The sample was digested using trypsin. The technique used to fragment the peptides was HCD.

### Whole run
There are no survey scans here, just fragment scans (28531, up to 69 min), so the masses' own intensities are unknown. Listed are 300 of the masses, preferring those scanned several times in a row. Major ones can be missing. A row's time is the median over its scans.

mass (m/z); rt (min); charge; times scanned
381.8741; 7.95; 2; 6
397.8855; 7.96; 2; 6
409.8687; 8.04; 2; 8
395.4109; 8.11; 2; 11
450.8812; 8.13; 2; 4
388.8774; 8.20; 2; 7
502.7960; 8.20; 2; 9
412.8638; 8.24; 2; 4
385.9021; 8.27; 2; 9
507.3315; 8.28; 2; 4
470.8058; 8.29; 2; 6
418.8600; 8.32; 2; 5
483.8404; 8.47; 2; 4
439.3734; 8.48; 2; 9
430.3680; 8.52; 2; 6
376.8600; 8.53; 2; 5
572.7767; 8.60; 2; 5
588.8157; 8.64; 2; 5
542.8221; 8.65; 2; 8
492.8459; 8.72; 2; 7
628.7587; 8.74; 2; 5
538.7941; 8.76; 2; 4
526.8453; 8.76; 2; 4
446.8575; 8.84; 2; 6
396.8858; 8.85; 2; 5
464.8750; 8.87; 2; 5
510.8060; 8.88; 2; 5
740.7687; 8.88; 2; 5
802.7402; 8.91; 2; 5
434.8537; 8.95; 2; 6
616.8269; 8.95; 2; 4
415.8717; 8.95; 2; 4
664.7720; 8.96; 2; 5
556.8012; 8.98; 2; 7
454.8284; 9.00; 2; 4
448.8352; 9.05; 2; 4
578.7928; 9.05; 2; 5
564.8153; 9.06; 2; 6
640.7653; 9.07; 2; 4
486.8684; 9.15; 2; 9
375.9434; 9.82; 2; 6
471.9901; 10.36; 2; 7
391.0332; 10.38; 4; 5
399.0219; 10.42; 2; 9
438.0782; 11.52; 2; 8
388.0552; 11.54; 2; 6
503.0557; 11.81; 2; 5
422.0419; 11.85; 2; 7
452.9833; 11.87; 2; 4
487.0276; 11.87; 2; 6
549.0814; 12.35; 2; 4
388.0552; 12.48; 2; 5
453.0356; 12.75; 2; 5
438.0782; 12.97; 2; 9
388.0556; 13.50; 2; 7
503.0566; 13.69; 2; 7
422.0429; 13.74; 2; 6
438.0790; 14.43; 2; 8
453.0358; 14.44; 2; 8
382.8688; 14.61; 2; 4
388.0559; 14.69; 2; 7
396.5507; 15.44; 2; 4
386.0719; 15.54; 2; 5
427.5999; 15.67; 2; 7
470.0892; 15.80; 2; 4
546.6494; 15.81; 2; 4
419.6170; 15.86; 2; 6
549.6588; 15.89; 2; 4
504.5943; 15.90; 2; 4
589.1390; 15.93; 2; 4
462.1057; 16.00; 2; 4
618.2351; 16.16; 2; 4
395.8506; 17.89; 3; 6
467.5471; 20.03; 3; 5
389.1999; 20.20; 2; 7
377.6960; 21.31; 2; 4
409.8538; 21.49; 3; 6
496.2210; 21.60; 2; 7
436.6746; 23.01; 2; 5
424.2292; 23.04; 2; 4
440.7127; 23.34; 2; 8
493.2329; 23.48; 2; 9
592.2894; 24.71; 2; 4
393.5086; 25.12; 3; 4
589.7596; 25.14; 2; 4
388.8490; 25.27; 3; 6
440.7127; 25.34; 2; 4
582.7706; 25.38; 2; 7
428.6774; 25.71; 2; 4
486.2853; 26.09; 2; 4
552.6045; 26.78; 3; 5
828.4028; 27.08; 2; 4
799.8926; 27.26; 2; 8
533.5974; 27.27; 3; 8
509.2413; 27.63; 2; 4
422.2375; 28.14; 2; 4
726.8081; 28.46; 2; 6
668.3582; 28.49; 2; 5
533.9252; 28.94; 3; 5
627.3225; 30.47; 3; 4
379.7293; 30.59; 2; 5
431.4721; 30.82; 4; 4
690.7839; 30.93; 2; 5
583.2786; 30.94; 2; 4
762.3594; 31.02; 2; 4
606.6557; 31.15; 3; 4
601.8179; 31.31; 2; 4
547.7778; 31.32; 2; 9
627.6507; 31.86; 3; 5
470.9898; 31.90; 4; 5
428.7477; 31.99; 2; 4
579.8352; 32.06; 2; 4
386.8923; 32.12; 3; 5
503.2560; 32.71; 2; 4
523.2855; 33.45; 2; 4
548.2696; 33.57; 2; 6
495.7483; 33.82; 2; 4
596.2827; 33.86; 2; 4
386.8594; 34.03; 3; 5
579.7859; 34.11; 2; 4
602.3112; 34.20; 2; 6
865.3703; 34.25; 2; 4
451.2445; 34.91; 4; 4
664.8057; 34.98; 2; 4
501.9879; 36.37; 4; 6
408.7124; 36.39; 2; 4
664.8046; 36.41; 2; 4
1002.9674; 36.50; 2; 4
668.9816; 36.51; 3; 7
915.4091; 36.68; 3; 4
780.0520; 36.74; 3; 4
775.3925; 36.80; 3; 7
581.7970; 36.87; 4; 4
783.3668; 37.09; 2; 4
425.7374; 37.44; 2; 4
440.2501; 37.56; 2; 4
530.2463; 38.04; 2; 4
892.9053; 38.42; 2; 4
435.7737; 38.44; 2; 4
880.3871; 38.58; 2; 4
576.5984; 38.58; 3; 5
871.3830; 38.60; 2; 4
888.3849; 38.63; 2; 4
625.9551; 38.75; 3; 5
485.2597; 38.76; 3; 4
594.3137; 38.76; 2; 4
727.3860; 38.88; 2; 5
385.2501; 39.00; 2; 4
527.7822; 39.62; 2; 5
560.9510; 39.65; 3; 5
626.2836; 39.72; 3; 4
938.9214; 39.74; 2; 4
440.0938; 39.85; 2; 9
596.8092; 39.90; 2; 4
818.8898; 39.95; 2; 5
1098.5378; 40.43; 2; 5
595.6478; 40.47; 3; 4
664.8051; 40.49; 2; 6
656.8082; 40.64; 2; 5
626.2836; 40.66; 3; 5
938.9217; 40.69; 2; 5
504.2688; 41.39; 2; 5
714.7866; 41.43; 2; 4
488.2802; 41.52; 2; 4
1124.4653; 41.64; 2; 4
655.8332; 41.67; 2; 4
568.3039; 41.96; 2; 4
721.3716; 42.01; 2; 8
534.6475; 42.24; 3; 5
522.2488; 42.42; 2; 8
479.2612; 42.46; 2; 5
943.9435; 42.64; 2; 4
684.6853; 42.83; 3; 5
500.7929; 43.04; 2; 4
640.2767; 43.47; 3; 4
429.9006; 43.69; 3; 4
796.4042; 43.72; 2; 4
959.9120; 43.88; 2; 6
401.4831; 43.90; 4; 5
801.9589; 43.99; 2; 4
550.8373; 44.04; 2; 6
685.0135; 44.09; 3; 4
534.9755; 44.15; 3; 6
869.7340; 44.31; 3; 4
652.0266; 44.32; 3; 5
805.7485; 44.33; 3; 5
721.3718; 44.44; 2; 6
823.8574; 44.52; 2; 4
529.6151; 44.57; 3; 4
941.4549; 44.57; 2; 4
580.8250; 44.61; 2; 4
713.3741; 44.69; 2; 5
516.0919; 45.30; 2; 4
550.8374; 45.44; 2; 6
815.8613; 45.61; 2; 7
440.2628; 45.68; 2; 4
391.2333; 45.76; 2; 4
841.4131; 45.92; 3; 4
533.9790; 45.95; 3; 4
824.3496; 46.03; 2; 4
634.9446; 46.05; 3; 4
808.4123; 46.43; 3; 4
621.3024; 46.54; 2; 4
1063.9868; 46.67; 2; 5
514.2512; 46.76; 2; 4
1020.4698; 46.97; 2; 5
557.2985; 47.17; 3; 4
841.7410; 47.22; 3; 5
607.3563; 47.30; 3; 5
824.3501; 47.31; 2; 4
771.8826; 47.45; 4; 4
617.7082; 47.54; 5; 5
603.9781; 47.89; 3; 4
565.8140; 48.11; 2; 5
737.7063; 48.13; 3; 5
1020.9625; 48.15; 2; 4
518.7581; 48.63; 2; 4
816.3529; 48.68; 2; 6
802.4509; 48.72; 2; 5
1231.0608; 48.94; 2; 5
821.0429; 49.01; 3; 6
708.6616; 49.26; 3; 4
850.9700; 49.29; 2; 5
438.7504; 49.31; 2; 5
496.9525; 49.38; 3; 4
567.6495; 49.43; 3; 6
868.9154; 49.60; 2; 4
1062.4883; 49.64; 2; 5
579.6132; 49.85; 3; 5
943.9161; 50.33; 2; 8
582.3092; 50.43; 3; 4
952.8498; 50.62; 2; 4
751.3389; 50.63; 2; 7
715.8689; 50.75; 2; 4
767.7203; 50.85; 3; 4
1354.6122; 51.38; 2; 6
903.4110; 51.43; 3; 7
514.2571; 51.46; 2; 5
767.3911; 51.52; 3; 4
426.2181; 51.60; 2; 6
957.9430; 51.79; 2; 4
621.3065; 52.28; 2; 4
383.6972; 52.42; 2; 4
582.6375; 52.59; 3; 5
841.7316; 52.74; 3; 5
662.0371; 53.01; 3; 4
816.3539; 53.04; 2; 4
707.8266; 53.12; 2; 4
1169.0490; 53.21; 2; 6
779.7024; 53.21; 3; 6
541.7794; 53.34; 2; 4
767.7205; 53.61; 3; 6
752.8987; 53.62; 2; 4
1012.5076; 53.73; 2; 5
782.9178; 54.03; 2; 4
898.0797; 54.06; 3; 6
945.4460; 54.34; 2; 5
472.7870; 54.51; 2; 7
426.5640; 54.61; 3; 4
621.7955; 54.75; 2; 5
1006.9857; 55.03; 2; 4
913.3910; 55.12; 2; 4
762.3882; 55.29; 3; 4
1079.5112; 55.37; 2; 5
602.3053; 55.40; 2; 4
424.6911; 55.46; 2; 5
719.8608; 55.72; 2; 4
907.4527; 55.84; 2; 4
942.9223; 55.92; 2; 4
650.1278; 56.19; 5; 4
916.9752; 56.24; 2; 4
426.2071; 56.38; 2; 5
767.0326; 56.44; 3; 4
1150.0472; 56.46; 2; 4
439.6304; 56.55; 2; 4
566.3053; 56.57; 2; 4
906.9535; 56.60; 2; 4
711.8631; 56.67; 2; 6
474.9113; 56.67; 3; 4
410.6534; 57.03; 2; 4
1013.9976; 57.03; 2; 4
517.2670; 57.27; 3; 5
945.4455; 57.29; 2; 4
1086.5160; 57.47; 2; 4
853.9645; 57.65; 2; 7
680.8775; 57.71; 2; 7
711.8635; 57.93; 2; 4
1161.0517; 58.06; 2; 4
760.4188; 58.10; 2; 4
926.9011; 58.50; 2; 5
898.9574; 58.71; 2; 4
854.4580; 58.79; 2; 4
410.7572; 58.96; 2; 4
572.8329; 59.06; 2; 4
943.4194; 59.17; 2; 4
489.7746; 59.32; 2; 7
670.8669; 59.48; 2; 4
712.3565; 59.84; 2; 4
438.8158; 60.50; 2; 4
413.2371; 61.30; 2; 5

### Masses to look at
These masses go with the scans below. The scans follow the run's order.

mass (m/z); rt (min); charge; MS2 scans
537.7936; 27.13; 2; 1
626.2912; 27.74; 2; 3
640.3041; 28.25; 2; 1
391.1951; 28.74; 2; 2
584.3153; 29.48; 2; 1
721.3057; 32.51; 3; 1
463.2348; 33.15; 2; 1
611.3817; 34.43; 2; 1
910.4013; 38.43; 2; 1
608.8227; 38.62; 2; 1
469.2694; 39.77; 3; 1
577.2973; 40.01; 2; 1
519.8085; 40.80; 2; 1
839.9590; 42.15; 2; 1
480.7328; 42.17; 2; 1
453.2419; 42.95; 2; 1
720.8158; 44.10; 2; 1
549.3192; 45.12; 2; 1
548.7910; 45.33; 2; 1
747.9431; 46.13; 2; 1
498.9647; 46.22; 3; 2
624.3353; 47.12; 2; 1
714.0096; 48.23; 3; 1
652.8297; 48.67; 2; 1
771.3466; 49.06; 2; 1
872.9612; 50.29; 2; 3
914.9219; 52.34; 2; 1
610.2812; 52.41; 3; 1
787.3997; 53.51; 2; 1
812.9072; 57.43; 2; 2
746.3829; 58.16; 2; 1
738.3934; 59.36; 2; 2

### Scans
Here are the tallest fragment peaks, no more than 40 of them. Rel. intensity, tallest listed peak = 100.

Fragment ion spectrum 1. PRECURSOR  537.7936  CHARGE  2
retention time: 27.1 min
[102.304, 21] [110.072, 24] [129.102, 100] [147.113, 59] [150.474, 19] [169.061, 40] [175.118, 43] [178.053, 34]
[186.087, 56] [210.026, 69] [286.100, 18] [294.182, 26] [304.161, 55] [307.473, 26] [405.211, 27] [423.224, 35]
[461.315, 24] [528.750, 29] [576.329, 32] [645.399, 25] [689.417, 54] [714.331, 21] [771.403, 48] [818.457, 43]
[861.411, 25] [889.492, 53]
Likeliest peptide: ANAELDSVKK
Conf.: 99%
Not ruled out: none
Peaks accounted for: y1-H2O 129.102, y1 147.113, b2-NH3 169.061, b2 186.087, y4 461.315, y5 576.329, y6 689.417, y7 818.457, y8 889.492

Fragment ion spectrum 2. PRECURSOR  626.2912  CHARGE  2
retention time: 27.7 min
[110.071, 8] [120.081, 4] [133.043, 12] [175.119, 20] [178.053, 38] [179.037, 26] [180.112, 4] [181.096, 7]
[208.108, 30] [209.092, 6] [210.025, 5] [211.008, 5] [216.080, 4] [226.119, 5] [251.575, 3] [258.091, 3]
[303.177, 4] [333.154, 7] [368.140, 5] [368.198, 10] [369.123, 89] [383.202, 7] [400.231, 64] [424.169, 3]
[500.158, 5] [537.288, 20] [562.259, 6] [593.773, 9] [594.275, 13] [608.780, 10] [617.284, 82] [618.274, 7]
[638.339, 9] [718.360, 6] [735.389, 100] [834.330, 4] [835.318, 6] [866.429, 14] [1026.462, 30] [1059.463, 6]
Likeliest peptide: QPC(+57.02)MPTHPQR
Conf.: 99%
Not ruled out: none
Peaks accounted for: imm(H) 110.071, imm(C(cam)) 133.043, y1 175.119, b2-H2O 208.108, b2-NH3 209.092, b2 226.119, PC(+57.02) internal 258.091, y2 303.177, b3-H2O 368.140, y6++ 368.198, b3-NH3 369.123, y3-NH3 383.202, y3 400.231, b4-NH3 500.158, y4 537.288, y9++ 562.259, p-H2O++ 617.284, y5 638.339, y6-NH3 718.360, y6 735.389, b7-H2O 834.330, b7-NH3 835.318, y7 866.429, y8 1026.462

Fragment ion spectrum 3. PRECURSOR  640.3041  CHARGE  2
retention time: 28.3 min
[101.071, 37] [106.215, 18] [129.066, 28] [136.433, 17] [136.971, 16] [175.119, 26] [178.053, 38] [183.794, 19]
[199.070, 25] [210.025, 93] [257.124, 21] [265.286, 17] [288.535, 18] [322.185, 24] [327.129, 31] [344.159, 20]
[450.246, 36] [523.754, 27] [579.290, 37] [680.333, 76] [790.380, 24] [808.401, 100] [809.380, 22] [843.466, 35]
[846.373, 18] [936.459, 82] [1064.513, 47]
Likeliest peptide: TNQQQTEQFR
Conf.: 99%
Not ruled out: none
Peaks accounted for: imm(Q) 101.071, y1 175.119, b2-NH3 199.070, QQ internal 257.124, y2 322.185, b3-NH3 327.129, b3 344.159, y3 450.246, y8-H2O++ 523.754, y4 579.290, y5 680.333, y6-H2O 790.380, y6 808.401, y7 936.459, y8 1064.513

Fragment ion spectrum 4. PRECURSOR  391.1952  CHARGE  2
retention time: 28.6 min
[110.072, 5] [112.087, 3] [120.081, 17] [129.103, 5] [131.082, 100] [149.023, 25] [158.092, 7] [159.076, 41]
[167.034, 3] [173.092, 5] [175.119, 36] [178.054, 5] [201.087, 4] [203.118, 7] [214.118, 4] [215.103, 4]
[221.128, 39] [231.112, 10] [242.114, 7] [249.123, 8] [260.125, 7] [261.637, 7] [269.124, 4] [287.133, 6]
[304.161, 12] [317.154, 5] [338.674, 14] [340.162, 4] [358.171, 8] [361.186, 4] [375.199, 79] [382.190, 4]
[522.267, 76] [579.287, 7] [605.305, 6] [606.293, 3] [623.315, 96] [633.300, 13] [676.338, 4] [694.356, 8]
Likeliest peptide: SATFAER
Conf.: 99%
Not ruled out: none
Peaks accounted for: imm(R-NH3) 112.087, imm(F) 120.081, a2 131.082, y1-NH3 158.092, b2 159.076, AT internal 173.092, y1 175.119, AE internal 201.087, TF-CO internal 221.128, TF-H2O internal 231.112, b3-H2O 242.114, TF internal 249.123, b3 260.125, y4++ 261.637, y2-NH3 287.133, y2 304.161, y6-H2O++ 338.674, y3-NH3 358.171, y3 375.199, p-H2O++ 382.190, y4 522.267, y5-H2O 605.305, y5-NH3 606.293, y5 623.315, y6-H2O 676.338, y6 694.356

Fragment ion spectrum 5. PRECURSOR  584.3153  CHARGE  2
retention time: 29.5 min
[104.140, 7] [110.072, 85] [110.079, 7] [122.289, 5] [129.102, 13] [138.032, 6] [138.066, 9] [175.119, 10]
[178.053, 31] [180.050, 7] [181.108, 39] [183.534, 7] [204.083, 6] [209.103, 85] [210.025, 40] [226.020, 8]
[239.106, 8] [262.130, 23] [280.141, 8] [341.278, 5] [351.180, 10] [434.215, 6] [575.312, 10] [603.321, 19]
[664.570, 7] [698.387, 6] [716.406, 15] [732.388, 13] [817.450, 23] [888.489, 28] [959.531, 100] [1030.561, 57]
Likeliest peptide: HAAATLGSGNLR
Conf.: 99%
Not ruled out: none
Peaks accounted for: imm(H) 110.072, y1 175.119, a2 181.108, b2 209.103, b3-H2O 262.130, b3 280.141, b4 351.180, b5-H2O 434.215, p-H2O++ 575.312, y6 603.321, y7-H2O 698.387, y7 716.406, y8 817.450, y9 888.489, y10 959.531, y11 1030.561

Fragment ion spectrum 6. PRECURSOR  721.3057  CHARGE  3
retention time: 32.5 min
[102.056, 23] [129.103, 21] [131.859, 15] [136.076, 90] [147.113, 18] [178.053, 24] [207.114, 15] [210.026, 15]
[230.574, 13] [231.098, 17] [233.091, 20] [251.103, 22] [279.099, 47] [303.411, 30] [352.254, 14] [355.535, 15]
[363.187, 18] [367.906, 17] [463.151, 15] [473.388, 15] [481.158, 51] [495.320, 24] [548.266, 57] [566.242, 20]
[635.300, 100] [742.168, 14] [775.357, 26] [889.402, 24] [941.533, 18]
Likeliest peptide: YDSDITEESDTN(+0.98)RSGQSEK
Conf.: 40%
Not ruled out: YDSDITEESDTNRSGQ(+0.98)SEK - 20%
Fragments explained for the leading candidate: imm(E) 102.056, y1-H2O 129.103, imm(Y) 136.076, y1 147.113, TE internal 231.098, a2 251.103, b2 279.099, y3 363.187, b4-H2O 463.151, b4 481.158, y5 548.266, y6 635.300, y8-NH3 889.402

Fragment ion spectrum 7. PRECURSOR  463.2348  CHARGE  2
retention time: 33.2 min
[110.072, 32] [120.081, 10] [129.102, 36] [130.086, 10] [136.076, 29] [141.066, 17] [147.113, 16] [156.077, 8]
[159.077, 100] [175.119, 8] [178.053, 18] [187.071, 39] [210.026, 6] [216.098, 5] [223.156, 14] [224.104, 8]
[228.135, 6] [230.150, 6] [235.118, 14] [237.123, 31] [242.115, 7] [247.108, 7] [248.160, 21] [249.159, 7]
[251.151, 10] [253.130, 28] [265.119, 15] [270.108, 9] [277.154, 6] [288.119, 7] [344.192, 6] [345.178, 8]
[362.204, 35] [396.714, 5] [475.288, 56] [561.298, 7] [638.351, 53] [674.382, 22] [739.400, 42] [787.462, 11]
Likeliest peptide: DATYLNTK
Conf.: 99%
Not ruled out: none
Peaks accounted for: y1-H2O 129.102, y1-NH3 130.086, imm(Y) 136.076, y1 147.113, a2 159.077, b2 187.071, NT internal 216.098, LN internal 228.135, y2-H2O 230.150, TY-CO internal 237.123, TY-H2O internal 247.108, y2 248.160, YL-CO internal 249.159, TY internal 265.119, b3-H2O 270.108, YL internal 277.154, b3 288.119, y3-H2O 344.192, y3-NH3 345.178, y3 362.204, y7-H2O++ 396.714, y4 475.288, y5 638.351, y6 739.400

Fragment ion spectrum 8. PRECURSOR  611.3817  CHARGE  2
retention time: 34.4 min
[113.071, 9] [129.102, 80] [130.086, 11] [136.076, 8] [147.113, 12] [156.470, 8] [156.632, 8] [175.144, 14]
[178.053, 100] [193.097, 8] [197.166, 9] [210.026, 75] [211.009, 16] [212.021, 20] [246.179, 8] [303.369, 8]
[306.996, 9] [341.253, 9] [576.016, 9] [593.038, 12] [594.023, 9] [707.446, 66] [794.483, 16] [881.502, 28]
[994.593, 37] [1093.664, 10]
Likeliest peptide: KVLSSPPPGIVK
Conf.: 99%
Not ruled out: none
Peaks accounted for: y1-H2O 129.102, y1-NH3 130.086, y1 147.113, y2 246.179, b3 341.253, y7 707.446, y8 794.483, y9 881.502, y10 994.593, y11 1093.664

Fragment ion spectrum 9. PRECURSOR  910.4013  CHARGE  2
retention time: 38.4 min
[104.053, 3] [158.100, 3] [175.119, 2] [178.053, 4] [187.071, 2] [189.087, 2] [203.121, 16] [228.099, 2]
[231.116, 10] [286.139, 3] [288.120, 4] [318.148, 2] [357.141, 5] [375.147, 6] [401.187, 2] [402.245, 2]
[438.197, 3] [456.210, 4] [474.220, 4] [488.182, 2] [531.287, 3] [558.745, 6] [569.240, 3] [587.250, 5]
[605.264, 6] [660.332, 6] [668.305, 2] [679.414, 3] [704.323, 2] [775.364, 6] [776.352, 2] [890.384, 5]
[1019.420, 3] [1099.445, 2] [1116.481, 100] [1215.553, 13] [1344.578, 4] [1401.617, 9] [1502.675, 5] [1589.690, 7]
Likeliest peptide: MVSTGEVPEDDEENIR
Conf.: 99%
Not ruled out: none
Peaks accounted for: imm(M) 104.053, y1 175.119, GE internal 187.071, ST internal 189.087, a2 203.121, b2 231.116, GEV internal 286.139, TGE internal 288.120, b3 318.148, b4-H2O 401.187, y3 402.245, y4 531.287, y9++ 558.745, b6-H2O 587.250, b6 605.264, y5 660.332, b7 704.323, y6 775.364, y7 890.384, y8 1019.420, y9-NH3 1099.445, y9 1116.481, y10 1215.553, y11 1344.578, y12 1401.617, y13 1502.675, y14 1589.690

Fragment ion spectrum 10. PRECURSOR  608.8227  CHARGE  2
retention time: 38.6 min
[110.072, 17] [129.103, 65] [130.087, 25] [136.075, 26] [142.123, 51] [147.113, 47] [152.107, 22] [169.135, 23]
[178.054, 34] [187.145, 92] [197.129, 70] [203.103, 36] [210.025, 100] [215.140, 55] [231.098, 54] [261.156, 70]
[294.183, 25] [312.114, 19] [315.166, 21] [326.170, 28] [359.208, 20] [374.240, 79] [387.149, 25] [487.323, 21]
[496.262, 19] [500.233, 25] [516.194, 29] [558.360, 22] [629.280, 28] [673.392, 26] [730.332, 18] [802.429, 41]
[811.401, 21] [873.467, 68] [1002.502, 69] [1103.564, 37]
Likeliest peptide: LTEAEDAIINK
Conf.: 99%
Not ruled out: none
Peaks accounted for: y1-H2O 129.103, y1-NH3 130.087, y1 147.113, a2 187.145, b2-H2O 197.129, TE-CO internal 203.103, b2 215.140, TE internal 231.098, y2 261.156, b3-H2O 326.170, y3 374.240, AEDA internal 387.149, y4 487.323, y5 558.360, y6 673.392, b7 730.332, y7 802.429, y8 873.467, y9 1002.502, y10 1103.564

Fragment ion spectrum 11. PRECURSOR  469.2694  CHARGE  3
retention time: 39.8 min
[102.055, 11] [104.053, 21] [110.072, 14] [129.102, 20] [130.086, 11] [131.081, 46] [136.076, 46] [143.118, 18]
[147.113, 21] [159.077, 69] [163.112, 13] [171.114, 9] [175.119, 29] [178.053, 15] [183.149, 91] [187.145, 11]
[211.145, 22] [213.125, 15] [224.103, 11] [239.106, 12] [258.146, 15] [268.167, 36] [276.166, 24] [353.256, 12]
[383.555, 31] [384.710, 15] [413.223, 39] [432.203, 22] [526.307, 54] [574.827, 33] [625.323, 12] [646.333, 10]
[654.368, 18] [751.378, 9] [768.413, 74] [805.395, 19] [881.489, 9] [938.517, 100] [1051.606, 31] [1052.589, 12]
Likeliest peptide: SAVPLGINQLHTR
Conf.: 99%
Not ruled out: none
Peaks accounted for: imm(H) 110.072, a2 131.081, AV-CO internal 143.118, b2 159.077, AV internal 171.114, y1 175.119, PL-CO internal 183.149, PL internal 211.145, b3 258.146, AVP internal 268.167, y2 276.166, y10+++ 383.555, y6++ 384.710, y3 413.223, y4 526.307, y10++ 574.827, y5 654.368, y6-NH3 751.378, y6 768.413, y7 881.489, y8 938.517, y9 1051.606

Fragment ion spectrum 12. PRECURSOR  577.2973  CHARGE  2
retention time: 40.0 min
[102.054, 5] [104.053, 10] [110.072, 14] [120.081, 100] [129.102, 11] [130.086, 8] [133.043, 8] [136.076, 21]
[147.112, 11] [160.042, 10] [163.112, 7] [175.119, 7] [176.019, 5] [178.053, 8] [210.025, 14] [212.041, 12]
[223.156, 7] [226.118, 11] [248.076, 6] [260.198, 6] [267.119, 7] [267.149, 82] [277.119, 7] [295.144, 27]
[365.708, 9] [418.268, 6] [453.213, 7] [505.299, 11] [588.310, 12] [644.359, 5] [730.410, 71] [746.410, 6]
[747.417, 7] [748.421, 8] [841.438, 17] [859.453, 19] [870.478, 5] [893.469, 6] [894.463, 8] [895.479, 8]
Likeliest peptide: FFEPQSGTIK
Conf.: 99%
Not ruled out: none
Peaks accounted for: imm(E) 102.054, imm(F) 120.081, y1-H2O 129.102, y1-NH3 130.086, y1 147.112, PQ internal 226.118, y2 260.198, a2 267.149, FE internal 277.119, b2 295.144, y7++ 365.708, y4 418.268, y5 505.299, y7 730.410, y8-H2O 841.438, y8 859.453

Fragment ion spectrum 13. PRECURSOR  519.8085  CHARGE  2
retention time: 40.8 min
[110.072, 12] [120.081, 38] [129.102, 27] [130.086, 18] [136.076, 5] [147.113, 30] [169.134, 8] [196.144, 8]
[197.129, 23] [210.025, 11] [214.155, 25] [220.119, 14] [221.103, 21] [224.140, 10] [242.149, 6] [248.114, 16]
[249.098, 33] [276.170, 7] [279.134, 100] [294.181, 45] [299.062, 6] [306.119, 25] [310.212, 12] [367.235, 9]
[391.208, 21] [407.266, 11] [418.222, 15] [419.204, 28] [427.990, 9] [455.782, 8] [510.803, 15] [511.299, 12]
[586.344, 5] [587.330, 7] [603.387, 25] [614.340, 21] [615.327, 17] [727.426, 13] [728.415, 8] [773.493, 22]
Likeliest peptide: QHGLPVIFK
Conf.: 99%
Not ruled out: none
Peaks accounted for: imm(H) 110.072, imm(F) 120.081, y1-H2O 129.102, y1-NH3 130.086, y1 147.113, PV-CO internal 169.134, PV internal 197.129, b2-H2O 248.114, b2-NH3 249.098, y2-H2O 276.170, y2 294.181, b3-NH3 306.119, LPV internal 310.212, GLPV internal 367.235, y3 407.266, b4-H2O 418.222, b4-NH3 419.204, y8++ 455.782, p-H2O++ 510.803, p-NH3++ 511.299, y5 603.387, b6-H2O 614.340, b6-NH3 615.327, b7-H2O 727.426, b7-NH3 728.415, y7 773.493

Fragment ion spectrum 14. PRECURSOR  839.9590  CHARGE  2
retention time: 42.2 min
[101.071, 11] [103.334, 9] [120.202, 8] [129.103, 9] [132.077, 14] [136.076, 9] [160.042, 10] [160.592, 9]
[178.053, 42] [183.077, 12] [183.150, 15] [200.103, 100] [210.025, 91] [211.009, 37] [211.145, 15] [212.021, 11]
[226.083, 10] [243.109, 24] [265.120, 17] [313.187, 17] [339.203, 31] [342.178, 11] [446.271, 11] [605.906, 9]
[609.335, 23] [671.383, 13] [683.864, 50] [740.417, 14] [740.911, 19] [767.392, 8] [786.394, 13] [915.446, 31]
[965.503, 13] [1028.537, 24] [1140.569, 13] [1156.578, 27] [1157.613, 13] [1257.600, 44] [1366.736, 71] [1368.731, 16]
Likeliest peptide: AQLPLQIEDAARPEK
Conf.: 90%
Not ruled out: none
Peaks accounted for: imm(Q) 101.071, y1-H2O 129.103, b2-NH3 183.077, b2 200.103, b3 313.187, QLP internal 339.203, y6 671.383, y12++ 683.864, y13++ 740.417, y8 915.446, y9 1028.537, y10 1156.578, y12 1366.736

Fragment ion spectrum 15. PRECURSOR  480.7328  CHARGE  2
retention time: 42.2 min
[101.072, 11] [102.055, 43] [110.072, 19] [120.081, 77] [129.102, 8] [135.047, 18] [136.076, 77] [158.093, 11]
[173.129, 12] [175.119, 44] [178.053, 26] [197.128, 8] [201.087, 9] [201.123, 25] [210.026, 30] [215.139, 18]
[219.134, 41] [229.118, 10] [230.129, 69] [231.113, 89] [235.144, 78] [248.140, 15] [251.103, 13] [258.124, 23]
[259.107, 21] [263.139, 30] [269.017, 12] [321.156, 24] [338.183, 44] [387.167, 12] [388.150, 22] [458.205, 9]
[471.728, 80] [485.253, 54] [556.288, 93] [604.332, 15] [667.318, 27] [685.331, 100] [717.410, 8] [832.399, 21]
Likeliest peptide: QFEAFYR
Conf.: 99%
Not ruled out: none
Peaks accounted for: a1 101.072, imm(E) 102.055, imm(F) 120.081, imm(Y) 136.076, y1-NH3 158.093, y1 175.119, EA internal 201.087, a2 248.140, b2-H2O 258.124, b2-NH3 259.107, y2-NH3 321.156, y2 338.183, b3-H2O 387.167, b3-NH3 388.150, b4-H2O 458.205, p-H2O++ 471.728, y3 485.253, y4 556.288, y5-H2O 667.318, y5 685.331, y6 832.399

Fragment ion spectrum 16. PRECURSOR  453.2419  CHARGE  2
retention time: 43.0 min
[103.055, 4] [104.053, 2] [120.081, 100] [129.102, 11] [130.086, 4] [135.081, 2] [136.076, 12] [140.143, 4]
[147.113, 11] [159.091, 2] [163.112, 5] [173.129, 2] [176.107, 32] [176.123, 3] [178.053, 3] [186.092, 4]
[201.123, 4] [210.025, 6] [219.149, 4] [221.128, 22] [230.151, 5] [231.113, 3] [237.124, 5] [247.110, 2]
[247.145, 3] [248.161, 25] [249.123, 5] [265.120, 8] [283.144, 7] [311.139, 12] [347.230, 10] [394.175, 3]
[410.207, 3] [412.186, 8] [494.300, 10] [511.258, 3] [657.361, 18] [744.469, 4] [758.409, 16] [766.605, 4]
Likeliest peptide: FTYFVTK
Conf.: 99%
Not ruled out: none
Peaks accounted for: imm(F) 120.081, y1-H2O 129.102, y1-NH3 130.086, imm(Y) 136.076, y1 147.113, VT-CO internal 173.129, VT internal 201.123, FV-CO internal 219.149, a2 221.128, y2-H2O 230.151, b2-H2O 231.113, TY-CO internal 237.124, TY-H2O internal 247.110, FV internal 247.145, y2 248.161, b2 249.123, TY internal 265.120, YF-CO internal 283.144, YF internal 311.139, y3 347.230, b3-H2O 394.175, YFV internal 410.207, b3 412.186, y4 494.300, TYFV internal 511.258, y5 657.361, y6 758.409

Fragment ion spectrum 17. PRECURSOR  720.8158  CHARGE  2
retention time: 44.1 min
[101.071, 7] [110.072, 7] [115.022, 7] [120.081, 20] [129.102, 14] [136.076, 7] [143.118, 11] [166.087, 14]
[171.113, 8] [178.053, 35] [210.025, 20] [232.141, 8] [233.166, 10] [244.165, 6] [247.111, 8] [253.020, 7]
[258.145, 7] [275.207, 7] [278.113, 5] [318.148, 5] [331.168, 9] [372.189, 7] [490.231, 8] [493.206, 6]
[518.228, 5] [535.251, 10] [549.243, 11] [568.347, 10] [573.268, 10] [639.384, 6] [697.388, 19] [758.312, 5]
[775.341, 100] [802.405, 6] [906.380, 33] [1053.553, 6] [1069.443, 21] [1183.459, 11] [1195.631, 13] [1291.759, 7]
Likeliest peptide: SGLNYMPEGMEGR
Conf.: 99%
Not ruled out: none
Peaks accounted for: imm(Y) 136.076, GL-CO internal 143.118, GL internal 171.113, y2 232.141, b3 258.145, NY internal 278.113, b4 372.189, b5-NH3 518.228, b5 535.251, y5 549.243, y7-NH3 758.312, y7 775.341, y8 906.380, y9 1069.443
Likely also present: VM(+15.99)AAENIPENPLK (2+), giving b2 247.111, b3 318.148, y6 697.388, y9 1053.553, y11 1195.631

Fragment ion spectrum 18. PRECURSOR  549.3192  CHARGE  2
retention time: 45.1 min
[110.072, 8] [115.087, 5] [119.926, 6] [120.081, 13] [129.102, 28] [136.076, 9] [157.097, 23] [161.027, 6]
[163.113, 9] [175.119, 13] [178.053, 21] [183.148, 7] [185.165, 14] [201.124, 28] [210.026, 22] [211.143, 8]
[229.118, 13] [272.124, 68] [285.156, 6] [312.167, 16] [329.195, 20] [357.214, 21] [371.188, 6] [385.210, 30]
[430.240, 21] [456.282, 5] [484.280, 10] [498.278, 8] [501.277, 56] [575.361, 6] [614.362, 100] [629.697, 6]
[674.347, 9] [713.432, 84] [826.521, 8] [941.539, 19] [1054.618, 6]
Likeliest peptide: GVDIVIATPGR
Conf.: 99%
Not ruled out: none
Peaks accounted for: a2 129.102, b2 157.097, y1 175.119, DI-CO internal 201.124, DI internal 229.118, b3 272.124, y3-NH3 312.167, y3 329.195, y7++ 357.214, b4 385.210, y4 430.240, a5 456.282, b5 484.280, y5 501.277, y6 614.362, y7 713.432, y8 826.521, y9 941.539

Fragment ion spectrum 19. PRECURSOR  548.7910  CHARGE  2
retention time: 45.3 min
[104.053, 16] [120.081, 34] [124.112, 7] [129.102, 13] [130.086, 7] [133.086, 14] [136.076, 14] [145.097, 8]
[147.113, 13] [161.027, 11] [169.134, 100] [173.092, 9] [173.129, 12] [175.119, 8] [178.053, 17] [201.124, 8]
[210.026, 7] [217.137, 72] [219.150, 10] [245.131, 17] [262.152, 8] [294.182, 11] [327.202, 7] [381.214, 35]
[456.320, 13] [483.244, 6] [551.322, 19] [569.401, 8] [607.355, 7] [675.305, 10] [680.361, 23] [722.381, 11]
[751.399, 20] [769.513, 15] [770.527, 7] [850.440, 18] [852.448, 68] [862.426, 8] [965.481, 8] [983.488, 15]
Likeliest peptide: LMTAEGISFK
Conf.: 99%
Not ruled out: none
Peaks accounted for: imm(M) 104.053, imm(F) 120.081, y1-H2O 129.102, y1-NH3 130.086, TA-CO internal 145.097, y1 147.113, TA internal 173.092, IS-CO internal 173.129, IS internal 201.124, a2 217.137, b2 245.131, y2 294.182, y3 381.214, y9-H2O++ 483.244, y5 551.322, y6 680.361, y7 751.399, y8 852.448, y9-H2O 965.481, y9 983.488

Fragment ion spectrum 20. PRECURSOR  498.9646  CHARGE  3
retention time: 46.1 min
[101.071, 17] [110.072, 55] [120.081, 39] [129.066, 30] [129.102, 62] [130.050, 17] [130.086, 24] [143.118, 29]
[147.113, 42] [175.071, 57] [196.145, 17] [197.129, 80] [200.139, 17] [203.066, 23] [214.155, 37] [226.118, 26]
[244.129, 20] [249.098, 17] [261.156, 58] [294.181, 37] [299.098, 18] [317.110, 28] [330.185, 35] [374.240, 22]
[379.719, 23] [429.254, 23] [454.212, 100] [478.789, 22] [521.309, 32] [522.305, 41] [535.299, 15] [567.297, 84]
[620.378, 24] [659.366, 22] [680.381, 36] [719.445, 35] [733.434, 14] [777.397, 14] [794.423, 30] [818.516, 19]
Likeliest peptide: QIGIQHVVVFINK
Conf.: 99%
Not ruled out: none
Peaks accounted for: a1 101.071, imm(H) 110.072, imm(F) 120.081, y1-H2O 129.102, y1-NH3 130.086, y1 147.113, a2 214.155, y2-NH3 244.129, y2 261.156, b6-H2O++ 330.185, y3 374.240, b7-H2O++ 379.719, b8-H2O++ 429.254, b9-H2O++ 478.789, y4 521.309, b5-H2O 522.305, y5 620.378, b6-H2O 659.366, y6 719.445, y7 818.516

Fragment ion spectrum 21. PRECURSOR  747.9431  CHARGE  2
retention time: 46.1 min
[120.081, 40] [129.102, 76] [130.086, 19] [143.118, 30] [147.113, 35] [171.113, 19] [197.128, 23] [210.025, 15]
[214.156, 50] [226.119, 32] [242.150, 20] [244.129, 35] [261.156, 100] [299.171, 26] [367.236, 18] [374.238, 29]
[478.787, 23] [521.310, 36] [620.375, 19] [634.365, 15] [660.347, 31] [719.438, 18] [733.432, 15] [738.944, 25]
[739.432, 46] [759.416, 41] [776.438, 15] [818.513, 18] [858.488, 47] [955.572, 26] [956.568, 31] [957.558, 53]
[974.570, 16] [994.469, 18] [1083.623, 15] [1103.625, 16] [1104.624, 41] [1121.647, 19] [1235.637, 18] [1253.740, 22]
The same neutral mass as scan 20, in a different charge state and at about the same time. Shared peaks include that scan's y1, y2, y3, y4, y5, y6 and y7.
Likeliest peptide: QIGIQHVVVFINK
Conf.: 99%
Not ruled out: none
Peaks accounted for: imm(F) 120.081, y1-H2O 129.102, y1-NH3 130.086, IG-CO internal 143.118, y1 147.113, IG internal 171.113, a2 214.156, b2 242.150, y2-NH3 244.129, y2 261.156, b3 299.171, y3 374.238, b9-H2O++ 478.787, y4 521.310, y5 620.375, b6-NH3 660.347, y6 719.438, p-H2O++ 738.944, p-NH3++ 739.432, b7-NH3 759.416, b7 776.438, y7 818.513, b8-NH3 858.488, y8 955.572, b9-H2O 956.568, b9-NH3 957.558, b9 974.570, y9 1083.623, b10-H2O 1103.625, b10-NH3 1104.624, b10 1121.647, y11 1253.740

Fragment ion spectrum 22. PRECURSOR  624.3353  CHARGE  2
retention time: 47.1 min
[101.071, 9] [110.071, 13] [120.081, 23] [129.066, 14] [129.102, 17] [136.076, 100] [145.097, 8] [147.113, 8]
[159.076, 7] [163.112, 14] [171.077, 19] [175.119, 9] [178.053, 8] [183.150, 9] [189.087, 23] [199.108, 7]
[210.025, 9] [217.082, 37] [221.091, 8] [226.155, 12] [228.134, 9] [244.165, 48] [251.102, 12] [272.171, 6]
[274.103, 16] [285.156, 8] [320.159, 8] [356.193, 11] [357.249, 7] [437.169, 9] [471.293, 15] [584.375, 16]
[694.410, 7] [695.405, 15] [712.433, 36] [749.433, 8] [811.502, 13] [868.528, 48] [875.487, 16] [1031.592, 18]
Likeliest peptide: TDYGVQINLPK
Conf.: 99%
Not ruled out: none
Peaks accounted for: imm(Q) 101.071, y1-H2O 129.102, imm(Y) 136.076, y1 147.113, a2 189.087, b2 217.082, YG internal 221.091, y2-H2O 226.155, VQ internal 228.134, y2 244.165, GVQ internal 285.156, YGV internal 320.159, QIN internal 356.193, y3 357.249, b4 437.169, y4 471.293, y5 584.375, y6-NH3 695.405, y6 712.433, y7 811.502, y8 868.528, y9 1031.592

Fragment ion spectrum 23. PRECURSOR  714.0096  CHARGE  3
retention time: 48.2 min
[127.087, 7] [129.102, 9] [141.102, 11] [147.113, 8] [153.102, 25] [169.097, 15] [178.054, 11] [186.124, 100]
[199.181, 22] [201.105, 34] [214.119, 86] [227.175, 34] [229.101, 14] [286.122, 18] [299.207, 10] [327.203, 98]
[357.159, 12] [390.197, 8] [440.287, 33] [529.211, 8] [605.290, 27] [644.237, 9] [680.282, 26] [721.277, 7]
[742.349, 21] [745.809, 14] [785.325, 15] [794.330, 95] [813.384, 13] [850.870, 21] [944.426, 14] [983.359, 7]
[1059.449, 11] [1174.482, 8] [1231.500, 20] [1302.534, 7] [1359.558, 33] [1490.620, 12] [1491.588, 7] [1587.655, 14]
Likeliest peptide: NVLLLPMGAGDDMAHSQNEK
Conf.: 99%
Not ruled out: none
Peaks accounted for: y1-H2O 129.102, y1 147.113, a2 186.124, LL-CO internal 199.181, PM-CO internal 201.105, b2 214.119, LL internal 227.175, PM internal 229.101, PMG internal 286.122, a3 299.207, b3 327.203, PMGA internal 357.159, y3 390.197, b4 440.287, PMGAGD internal 529.211, y5 605.290, y13++ 680.282, y6 742.349, y14++ 745.809, y15-H2O++ 785.325, y15++ 794.330, y7 813.384, y16++ 850.870, y8 944.426, y9 1059.449, y10 1174.482, y11 1231.500, y12 1302.534, y13 1359.558, y15 1587.655

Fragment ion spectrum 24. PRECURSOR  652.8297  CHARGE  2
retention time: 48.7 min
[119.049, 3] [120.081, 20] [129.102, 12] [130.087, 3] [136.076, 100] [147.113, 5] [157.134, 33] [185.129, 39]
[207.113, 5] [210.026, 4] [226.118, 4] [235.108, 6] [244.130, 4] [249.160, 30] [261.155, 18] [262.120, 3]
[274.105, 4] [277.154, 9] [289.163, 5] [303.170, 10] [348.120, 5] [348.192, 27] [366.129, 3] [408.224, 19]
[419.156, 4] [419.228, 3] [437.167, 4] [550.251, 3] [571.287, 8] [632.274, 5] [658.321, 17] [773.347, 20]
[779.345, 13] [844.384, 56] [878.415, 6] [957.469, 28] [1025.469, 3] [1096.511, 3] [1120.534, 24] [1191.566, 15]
Likeliest peptide: IAYLADSYFNK
Conf.: 99%
Not ruled out: none
Peaks accounted for: imm(F) 120.081, y1-H2O 129.102, y1-NH3 130.087, imm(Y) 136.076, y1 147.113, a2 157.134, b2 185.129, AY-CO internal 207.113, AY internal 235.108, y2-NH3 244.130, YL-CO internal 249.160, y2 261.155, FN internal 262.120, ADS internal 274.105, YL internal 277.154, DSY-H2O internal 348.120, b3 348.192, DSY internal 366.129, y3 408.224, AYLA internal 419.228, ADSY internal 437.167, y4 571.287, y5 658.321, y6 773.347, y7 844.384, y8 957.469, y9 1120.534, y10 1191.566
Likely also present: AEDQGDVM(+15.99)AFVFNNDNR (3+), giving y2 289.163, y5 632.274, y6 779.345, y7 878.415, y9 1096.511

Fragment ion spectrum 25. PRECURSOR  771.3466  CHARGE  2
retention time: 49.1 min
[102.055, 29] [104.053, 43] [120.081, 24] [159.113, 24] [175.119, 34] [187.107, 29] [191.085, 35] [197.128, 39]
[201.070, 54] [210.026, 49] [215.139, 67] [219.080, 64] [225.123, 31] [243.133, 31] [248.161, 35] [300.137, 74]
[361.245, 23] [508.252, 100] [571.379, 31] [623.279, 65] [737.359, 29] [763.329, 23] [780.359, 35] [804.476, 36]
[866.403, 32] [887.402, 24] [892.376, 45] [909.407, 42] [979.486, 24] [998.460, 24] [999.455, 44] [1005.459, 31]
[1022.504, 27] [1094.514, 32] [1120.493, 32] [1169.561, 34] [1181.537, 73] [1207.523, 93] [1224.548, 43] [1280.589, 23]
Likeliest peptide: MSVSDLER(+0.98)DGFER
Conf.: 90%
Not ruled out: none
Peaks accounted for: imm(E) 102.055, imm(M) 104.053, imm(F) 120.081, SV-CO internal 159.113, y1 175.119, SV internal 187.107, a2 191.085, b2-H2O 201.070, LE-CO internal 215.139, b2 219.080, LE-H2O internal 225.123, LE internal 243.133, b3-H2O 300.137, y4 508.252, y5 623.279, y6 780.359, y7-NH3 892.376, y7 909.407, y8-NH3 1005.459, y9-NH3 1120.493, y10-NH3 1207.523, y10 1224.548

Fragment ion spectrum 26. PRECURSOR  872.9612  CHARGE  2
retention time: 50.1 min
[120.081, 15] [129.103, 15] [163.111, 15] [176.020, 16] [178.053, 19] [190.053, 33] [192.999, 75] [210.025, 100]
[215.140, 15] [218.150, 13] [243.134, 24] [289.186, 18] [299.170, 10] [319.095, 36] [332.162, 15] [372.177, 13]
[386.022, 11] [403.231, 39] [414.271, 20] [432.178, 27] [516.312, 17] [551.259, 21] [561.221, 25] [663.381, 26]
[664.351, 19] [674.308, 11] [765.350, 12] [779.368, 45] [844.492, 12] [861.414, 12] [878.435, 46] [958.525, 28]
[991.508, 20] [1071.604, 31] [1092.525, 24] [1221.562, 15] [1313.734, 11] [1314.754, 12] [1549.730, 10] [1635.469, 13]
Likeliest peptide: (+42.01)-M(+15.99)EIEILNASGSKPLGK
Conf.: 99%
Not ruled out: none
Peaks accounted for: y1-H2O 129.103, b1 190.053, LNA internal 299.170, b2 319.095, EIE internal 372.177, y4 414.271, b3 432.178, b4 561.221, b5 674.308, y9 844.492, y10 958.525, y11 1071.604, y13 1313.734

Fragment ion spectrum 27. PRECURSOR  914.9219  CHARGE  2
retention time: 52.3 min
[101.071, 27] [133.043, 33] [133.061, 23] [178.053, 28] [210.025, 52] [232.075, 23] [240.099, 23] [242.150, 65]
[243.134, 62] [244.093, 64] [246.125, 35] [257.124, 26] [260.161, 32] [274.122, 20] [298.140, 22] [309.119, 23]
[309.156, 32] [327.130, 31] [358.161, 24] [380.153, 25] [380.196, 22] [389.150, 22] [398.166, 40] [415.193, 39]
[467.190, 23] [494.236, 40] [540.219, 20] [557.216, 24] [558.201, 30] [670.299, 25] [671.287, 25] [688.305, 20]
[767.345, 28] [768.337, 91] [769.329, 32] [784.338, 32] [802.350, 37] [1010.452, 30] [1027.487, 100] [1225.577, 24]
Likeliest peptide: QQSAC(+57.02)IGGPPNAC(+57.02)LDQL
Conf.: 90%
Not ruled out: none
Peaks accounted for: a1 101.071, imm(C(cam)) 133.043, AC(+57.02) internal 232.075, b2-NH3 240.099, y2-H2O 242.150, y2-NH3 243.134, DQ internal 244.093, C(+57.02)I-CO internal 246.125, b2 257.124, y2 260.161, C(+57.02)I internal 274.122, PPN internal 309.156, b3-NH3 327.130, y3-NH3 358.161, C(+57.02)LD internal 389.150, b4-NH3 398.166, b4 415.193, PPNAC(+57.02) internal 540.219, b5-H2O 557.216, b5-NH3 558.201, b6-H2O 670.299, b6-NH3 671.287, b6 688.305, b8-H2O 784.338, b8 802.350, y9-NH3 1010.452, y9 1027.487

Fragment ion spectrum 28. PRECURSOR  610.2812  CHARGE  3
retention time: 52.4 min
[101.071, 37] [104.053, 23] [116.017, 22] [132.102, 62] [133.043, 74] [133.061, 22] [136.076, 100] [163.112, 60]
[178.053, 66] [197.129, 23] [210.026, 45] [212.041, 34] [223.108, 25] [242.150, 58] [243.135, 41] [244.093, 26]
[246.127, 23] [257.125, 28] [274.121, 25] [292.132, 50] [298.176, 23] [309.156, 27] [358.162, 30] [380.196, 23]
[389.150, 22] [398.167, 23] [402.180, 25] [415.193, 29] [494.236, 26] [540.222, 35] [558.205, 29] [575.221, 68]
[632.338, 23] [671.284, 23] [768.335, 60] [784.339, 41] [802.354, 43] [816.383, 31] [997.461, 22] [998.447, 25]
The same neutral mass as scan 27, in a different charge state and at about the same time. Recurring here: that scan's b2, b4 and b8.
Likeliest peptide: QQSAC(+57.02)IGGPPNAC(+57.02)LDQL
Conf.: 90%
Not ruled out: none
Peaks accounted for: a1 101.071, y1 132.102, imm(C(cam)) 133.043, y2-H2O 242.150, y2-NH3 243.135, b2 257.125, PPN internal 309.156, y3-NH3 358.162, PPNA internal 380.196, C(+57.02)LD internal 389.150, b4-NH3 398.167, AC(+57.02)IG internal 402.180, b4 415.193, PPNAC(+57.02) internal 540.222, b5-NH3 558.205, b5 575.221, b6-NH3 671.284, b8-H2O 784.339, b8 802.354

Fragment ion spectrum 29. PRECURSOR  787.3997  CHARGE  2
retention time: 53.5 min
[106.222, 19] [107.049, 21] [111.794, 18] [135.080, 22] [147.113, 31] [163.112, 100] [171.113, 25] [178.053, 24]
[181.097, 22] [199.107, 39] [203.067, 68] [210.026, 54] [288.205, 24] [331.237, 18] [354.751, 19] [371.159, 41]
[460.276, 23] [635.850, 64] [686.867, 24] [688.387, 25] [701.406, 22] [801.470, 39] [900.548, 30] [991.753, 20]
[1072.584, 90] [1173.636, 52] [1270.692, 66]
Likeliest peptide: SDTPTGDVLLDEALK
Conf.: 99%
Not ruled out: none
Peaks accounted for: y1 147.113, TP-CO internal 171.113, TP-H2O internal 181.097, TP internal 199.107, b2 203.067, y3 331.237, PTGD internal 371.159, y4 460.276, y12++ 635.850, y6 688.387, y7 801.470, y8 900.548, y10 1072.584, y11 1173.636, y12 1270.692

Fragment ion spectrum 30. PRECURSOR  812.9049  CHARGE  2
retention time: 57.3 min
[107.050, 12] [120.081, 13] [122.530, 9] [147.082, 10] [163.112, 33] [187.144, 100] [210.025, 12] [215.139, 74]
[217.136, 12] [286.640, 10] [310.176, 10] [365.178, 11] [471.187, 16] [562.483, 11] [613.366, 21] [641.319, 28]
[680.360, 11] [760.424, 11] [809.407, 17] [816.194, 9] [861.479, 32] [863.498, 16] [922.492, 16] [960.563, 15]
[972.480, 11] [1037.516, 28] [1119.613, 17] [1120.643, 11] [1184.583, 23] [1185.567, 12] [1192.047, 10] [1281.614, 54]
Likeliest peptide: TLEPFDLEEQLYK
Conf.: 90%
Not ruled out: none
Peaks accounted for: imm(F) 120.081, a2 187.144, b2 215.139, y2 310.176, y10++ 641.319, y5 680.360, y6 809.407, y7 922.492, y8 1037.516, y9 1184.583

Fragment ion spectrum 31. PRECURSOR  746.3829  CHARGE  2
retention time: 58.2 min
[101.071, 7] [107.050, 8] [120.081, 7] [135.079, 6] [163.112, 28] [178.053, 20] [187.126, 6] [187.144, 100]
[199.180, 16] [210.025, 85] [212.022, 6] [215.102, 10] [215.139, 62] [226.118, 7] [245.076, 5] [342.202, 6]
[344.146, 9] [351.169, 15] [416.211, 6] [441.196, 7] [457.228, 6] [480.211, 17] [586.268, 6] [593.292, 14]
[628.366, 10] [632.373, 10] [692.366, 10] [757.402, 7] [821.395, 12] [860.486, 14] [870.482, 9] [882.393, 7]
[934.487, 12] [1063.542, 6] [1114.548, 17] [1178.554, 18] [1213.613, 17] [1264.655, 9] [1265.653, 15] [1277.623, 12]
Likeliest peptide: TLVDELEVIEGM(+15.99)K
Conf.: 99%
Not ruled out: none
Peaks accounted for: a2 187.144, VD internal 215.102, b2 215.139, DE internal 245.076, LEV internal 342.202, VDE internal 344.146, y3 351.169, y4-CH4SO 416.211, LVDE internal 457.228, y4 480.211, y5 593.292, y6-CH4SO 628.366, y6 692.366, y7-CH4SO 757.402, y7 821.395, y8 934.487, y9 1063.542, y10 1178.554, y11 1277.623

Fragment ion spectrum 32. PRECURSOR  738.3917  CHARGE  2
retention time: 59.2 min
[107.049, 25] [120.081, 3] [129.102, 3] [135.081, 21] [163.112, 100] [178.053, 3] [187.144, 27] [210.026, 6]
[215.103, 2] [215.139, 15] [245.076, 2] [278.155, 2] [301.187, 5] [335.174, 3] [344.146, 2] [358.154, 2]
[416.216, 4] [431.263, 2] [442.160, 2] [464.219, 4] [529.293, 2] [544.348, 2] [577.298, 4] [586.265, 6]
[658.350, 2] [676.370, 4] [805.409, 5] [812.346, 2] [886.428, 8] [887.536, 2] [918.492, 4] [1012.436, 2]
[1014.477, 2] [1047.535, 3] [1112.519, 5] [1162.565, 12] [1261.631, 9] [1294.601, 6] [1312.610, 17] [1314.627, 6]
Relative to scan 31, this peptide measures about 15.98 Da lighter. Shared peaks include that scan's b2. Shifted by that mass: that scan's y4 to 464.219, y5 to 577.298, y6 to 676.370, y7 to 805.409, y8 to 918.492.
Likeliest peptide: TLVDELEVIEGMK
Conf.: 90%
Not ruled out: none
Peaks accounted for: y1-H2O 129.102, a2 187.144, b2 215.139, y2 278.155, y3 335.174, VDE internal 344.146, y4 464.219, y5 577.298, y6-H2O 658.350, y6 676.370, y7 805.409, y8 918.492, y9 1047.535, y10 1162.565, y11 1261.631

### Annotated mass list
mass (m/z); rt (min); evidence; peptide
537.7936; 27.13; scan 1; ANAELDSVKK
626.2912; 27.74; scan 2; QPC(+57.02)MPTHPQR
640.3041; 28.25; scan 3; TNQQQTEQFR
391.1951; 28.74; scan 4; SATFAER
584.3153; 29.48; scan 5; HAAATLGSGNLR
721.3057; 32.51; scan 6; YDSDITEESDTN(+0.98)RSGQSEK (only a guess)
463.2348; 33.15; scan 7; DATYLNTK
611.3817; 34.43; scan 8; KVLSSPPPGIVK
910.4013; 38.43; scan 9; MVSTGEVPEDDEENIR
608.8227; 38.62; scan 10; LTEAEDAIINK
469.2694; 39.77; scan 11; SAVPLGINQLHTR
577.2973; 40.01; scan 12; FFEPQSGTIK
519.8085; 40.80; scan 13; QHGLPVIFK
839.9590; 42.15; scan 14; AQLPLQIEDAARPEK
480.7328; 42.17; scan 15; QFEAFYR
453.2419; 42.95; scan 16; FTYFVTK
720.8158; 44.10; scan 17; SGLNYMPEGMEGR
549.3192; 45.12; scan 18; GVDIVIATPGR
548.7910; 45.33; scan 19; LMTAEGISFK
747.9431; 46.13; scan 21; QIGIQHVVVFINK
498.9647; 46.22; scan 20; QIGIQHVVVFINK
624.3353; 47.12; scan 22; TDYGVQINLPK
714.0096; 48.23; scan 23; NVLLLPMGAGDDMAHSQNEK
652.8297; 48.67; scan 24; IAYLADSYFNK
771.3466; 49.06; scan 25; MSVSDLER(+0.98)DGFER
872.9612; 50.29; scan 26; (+42.01)-M(+15.99)EIEILNASGSKPLGK
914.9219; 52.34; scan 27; QQSAC(+57.02)IGGPPNAC(+57.02)LDQL
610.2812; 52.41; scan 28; QQSAC(+57.02)IGGPPNAC(+57.02)LDQL
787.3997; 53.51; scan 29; SDTPTGDVLLDEALK
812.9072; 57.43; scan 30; TLEPFDLEEQLYK
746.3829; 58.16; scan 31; TLVDELEVIEGM(+15.99)K
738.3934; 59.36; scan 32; TLVDELEVIEGMK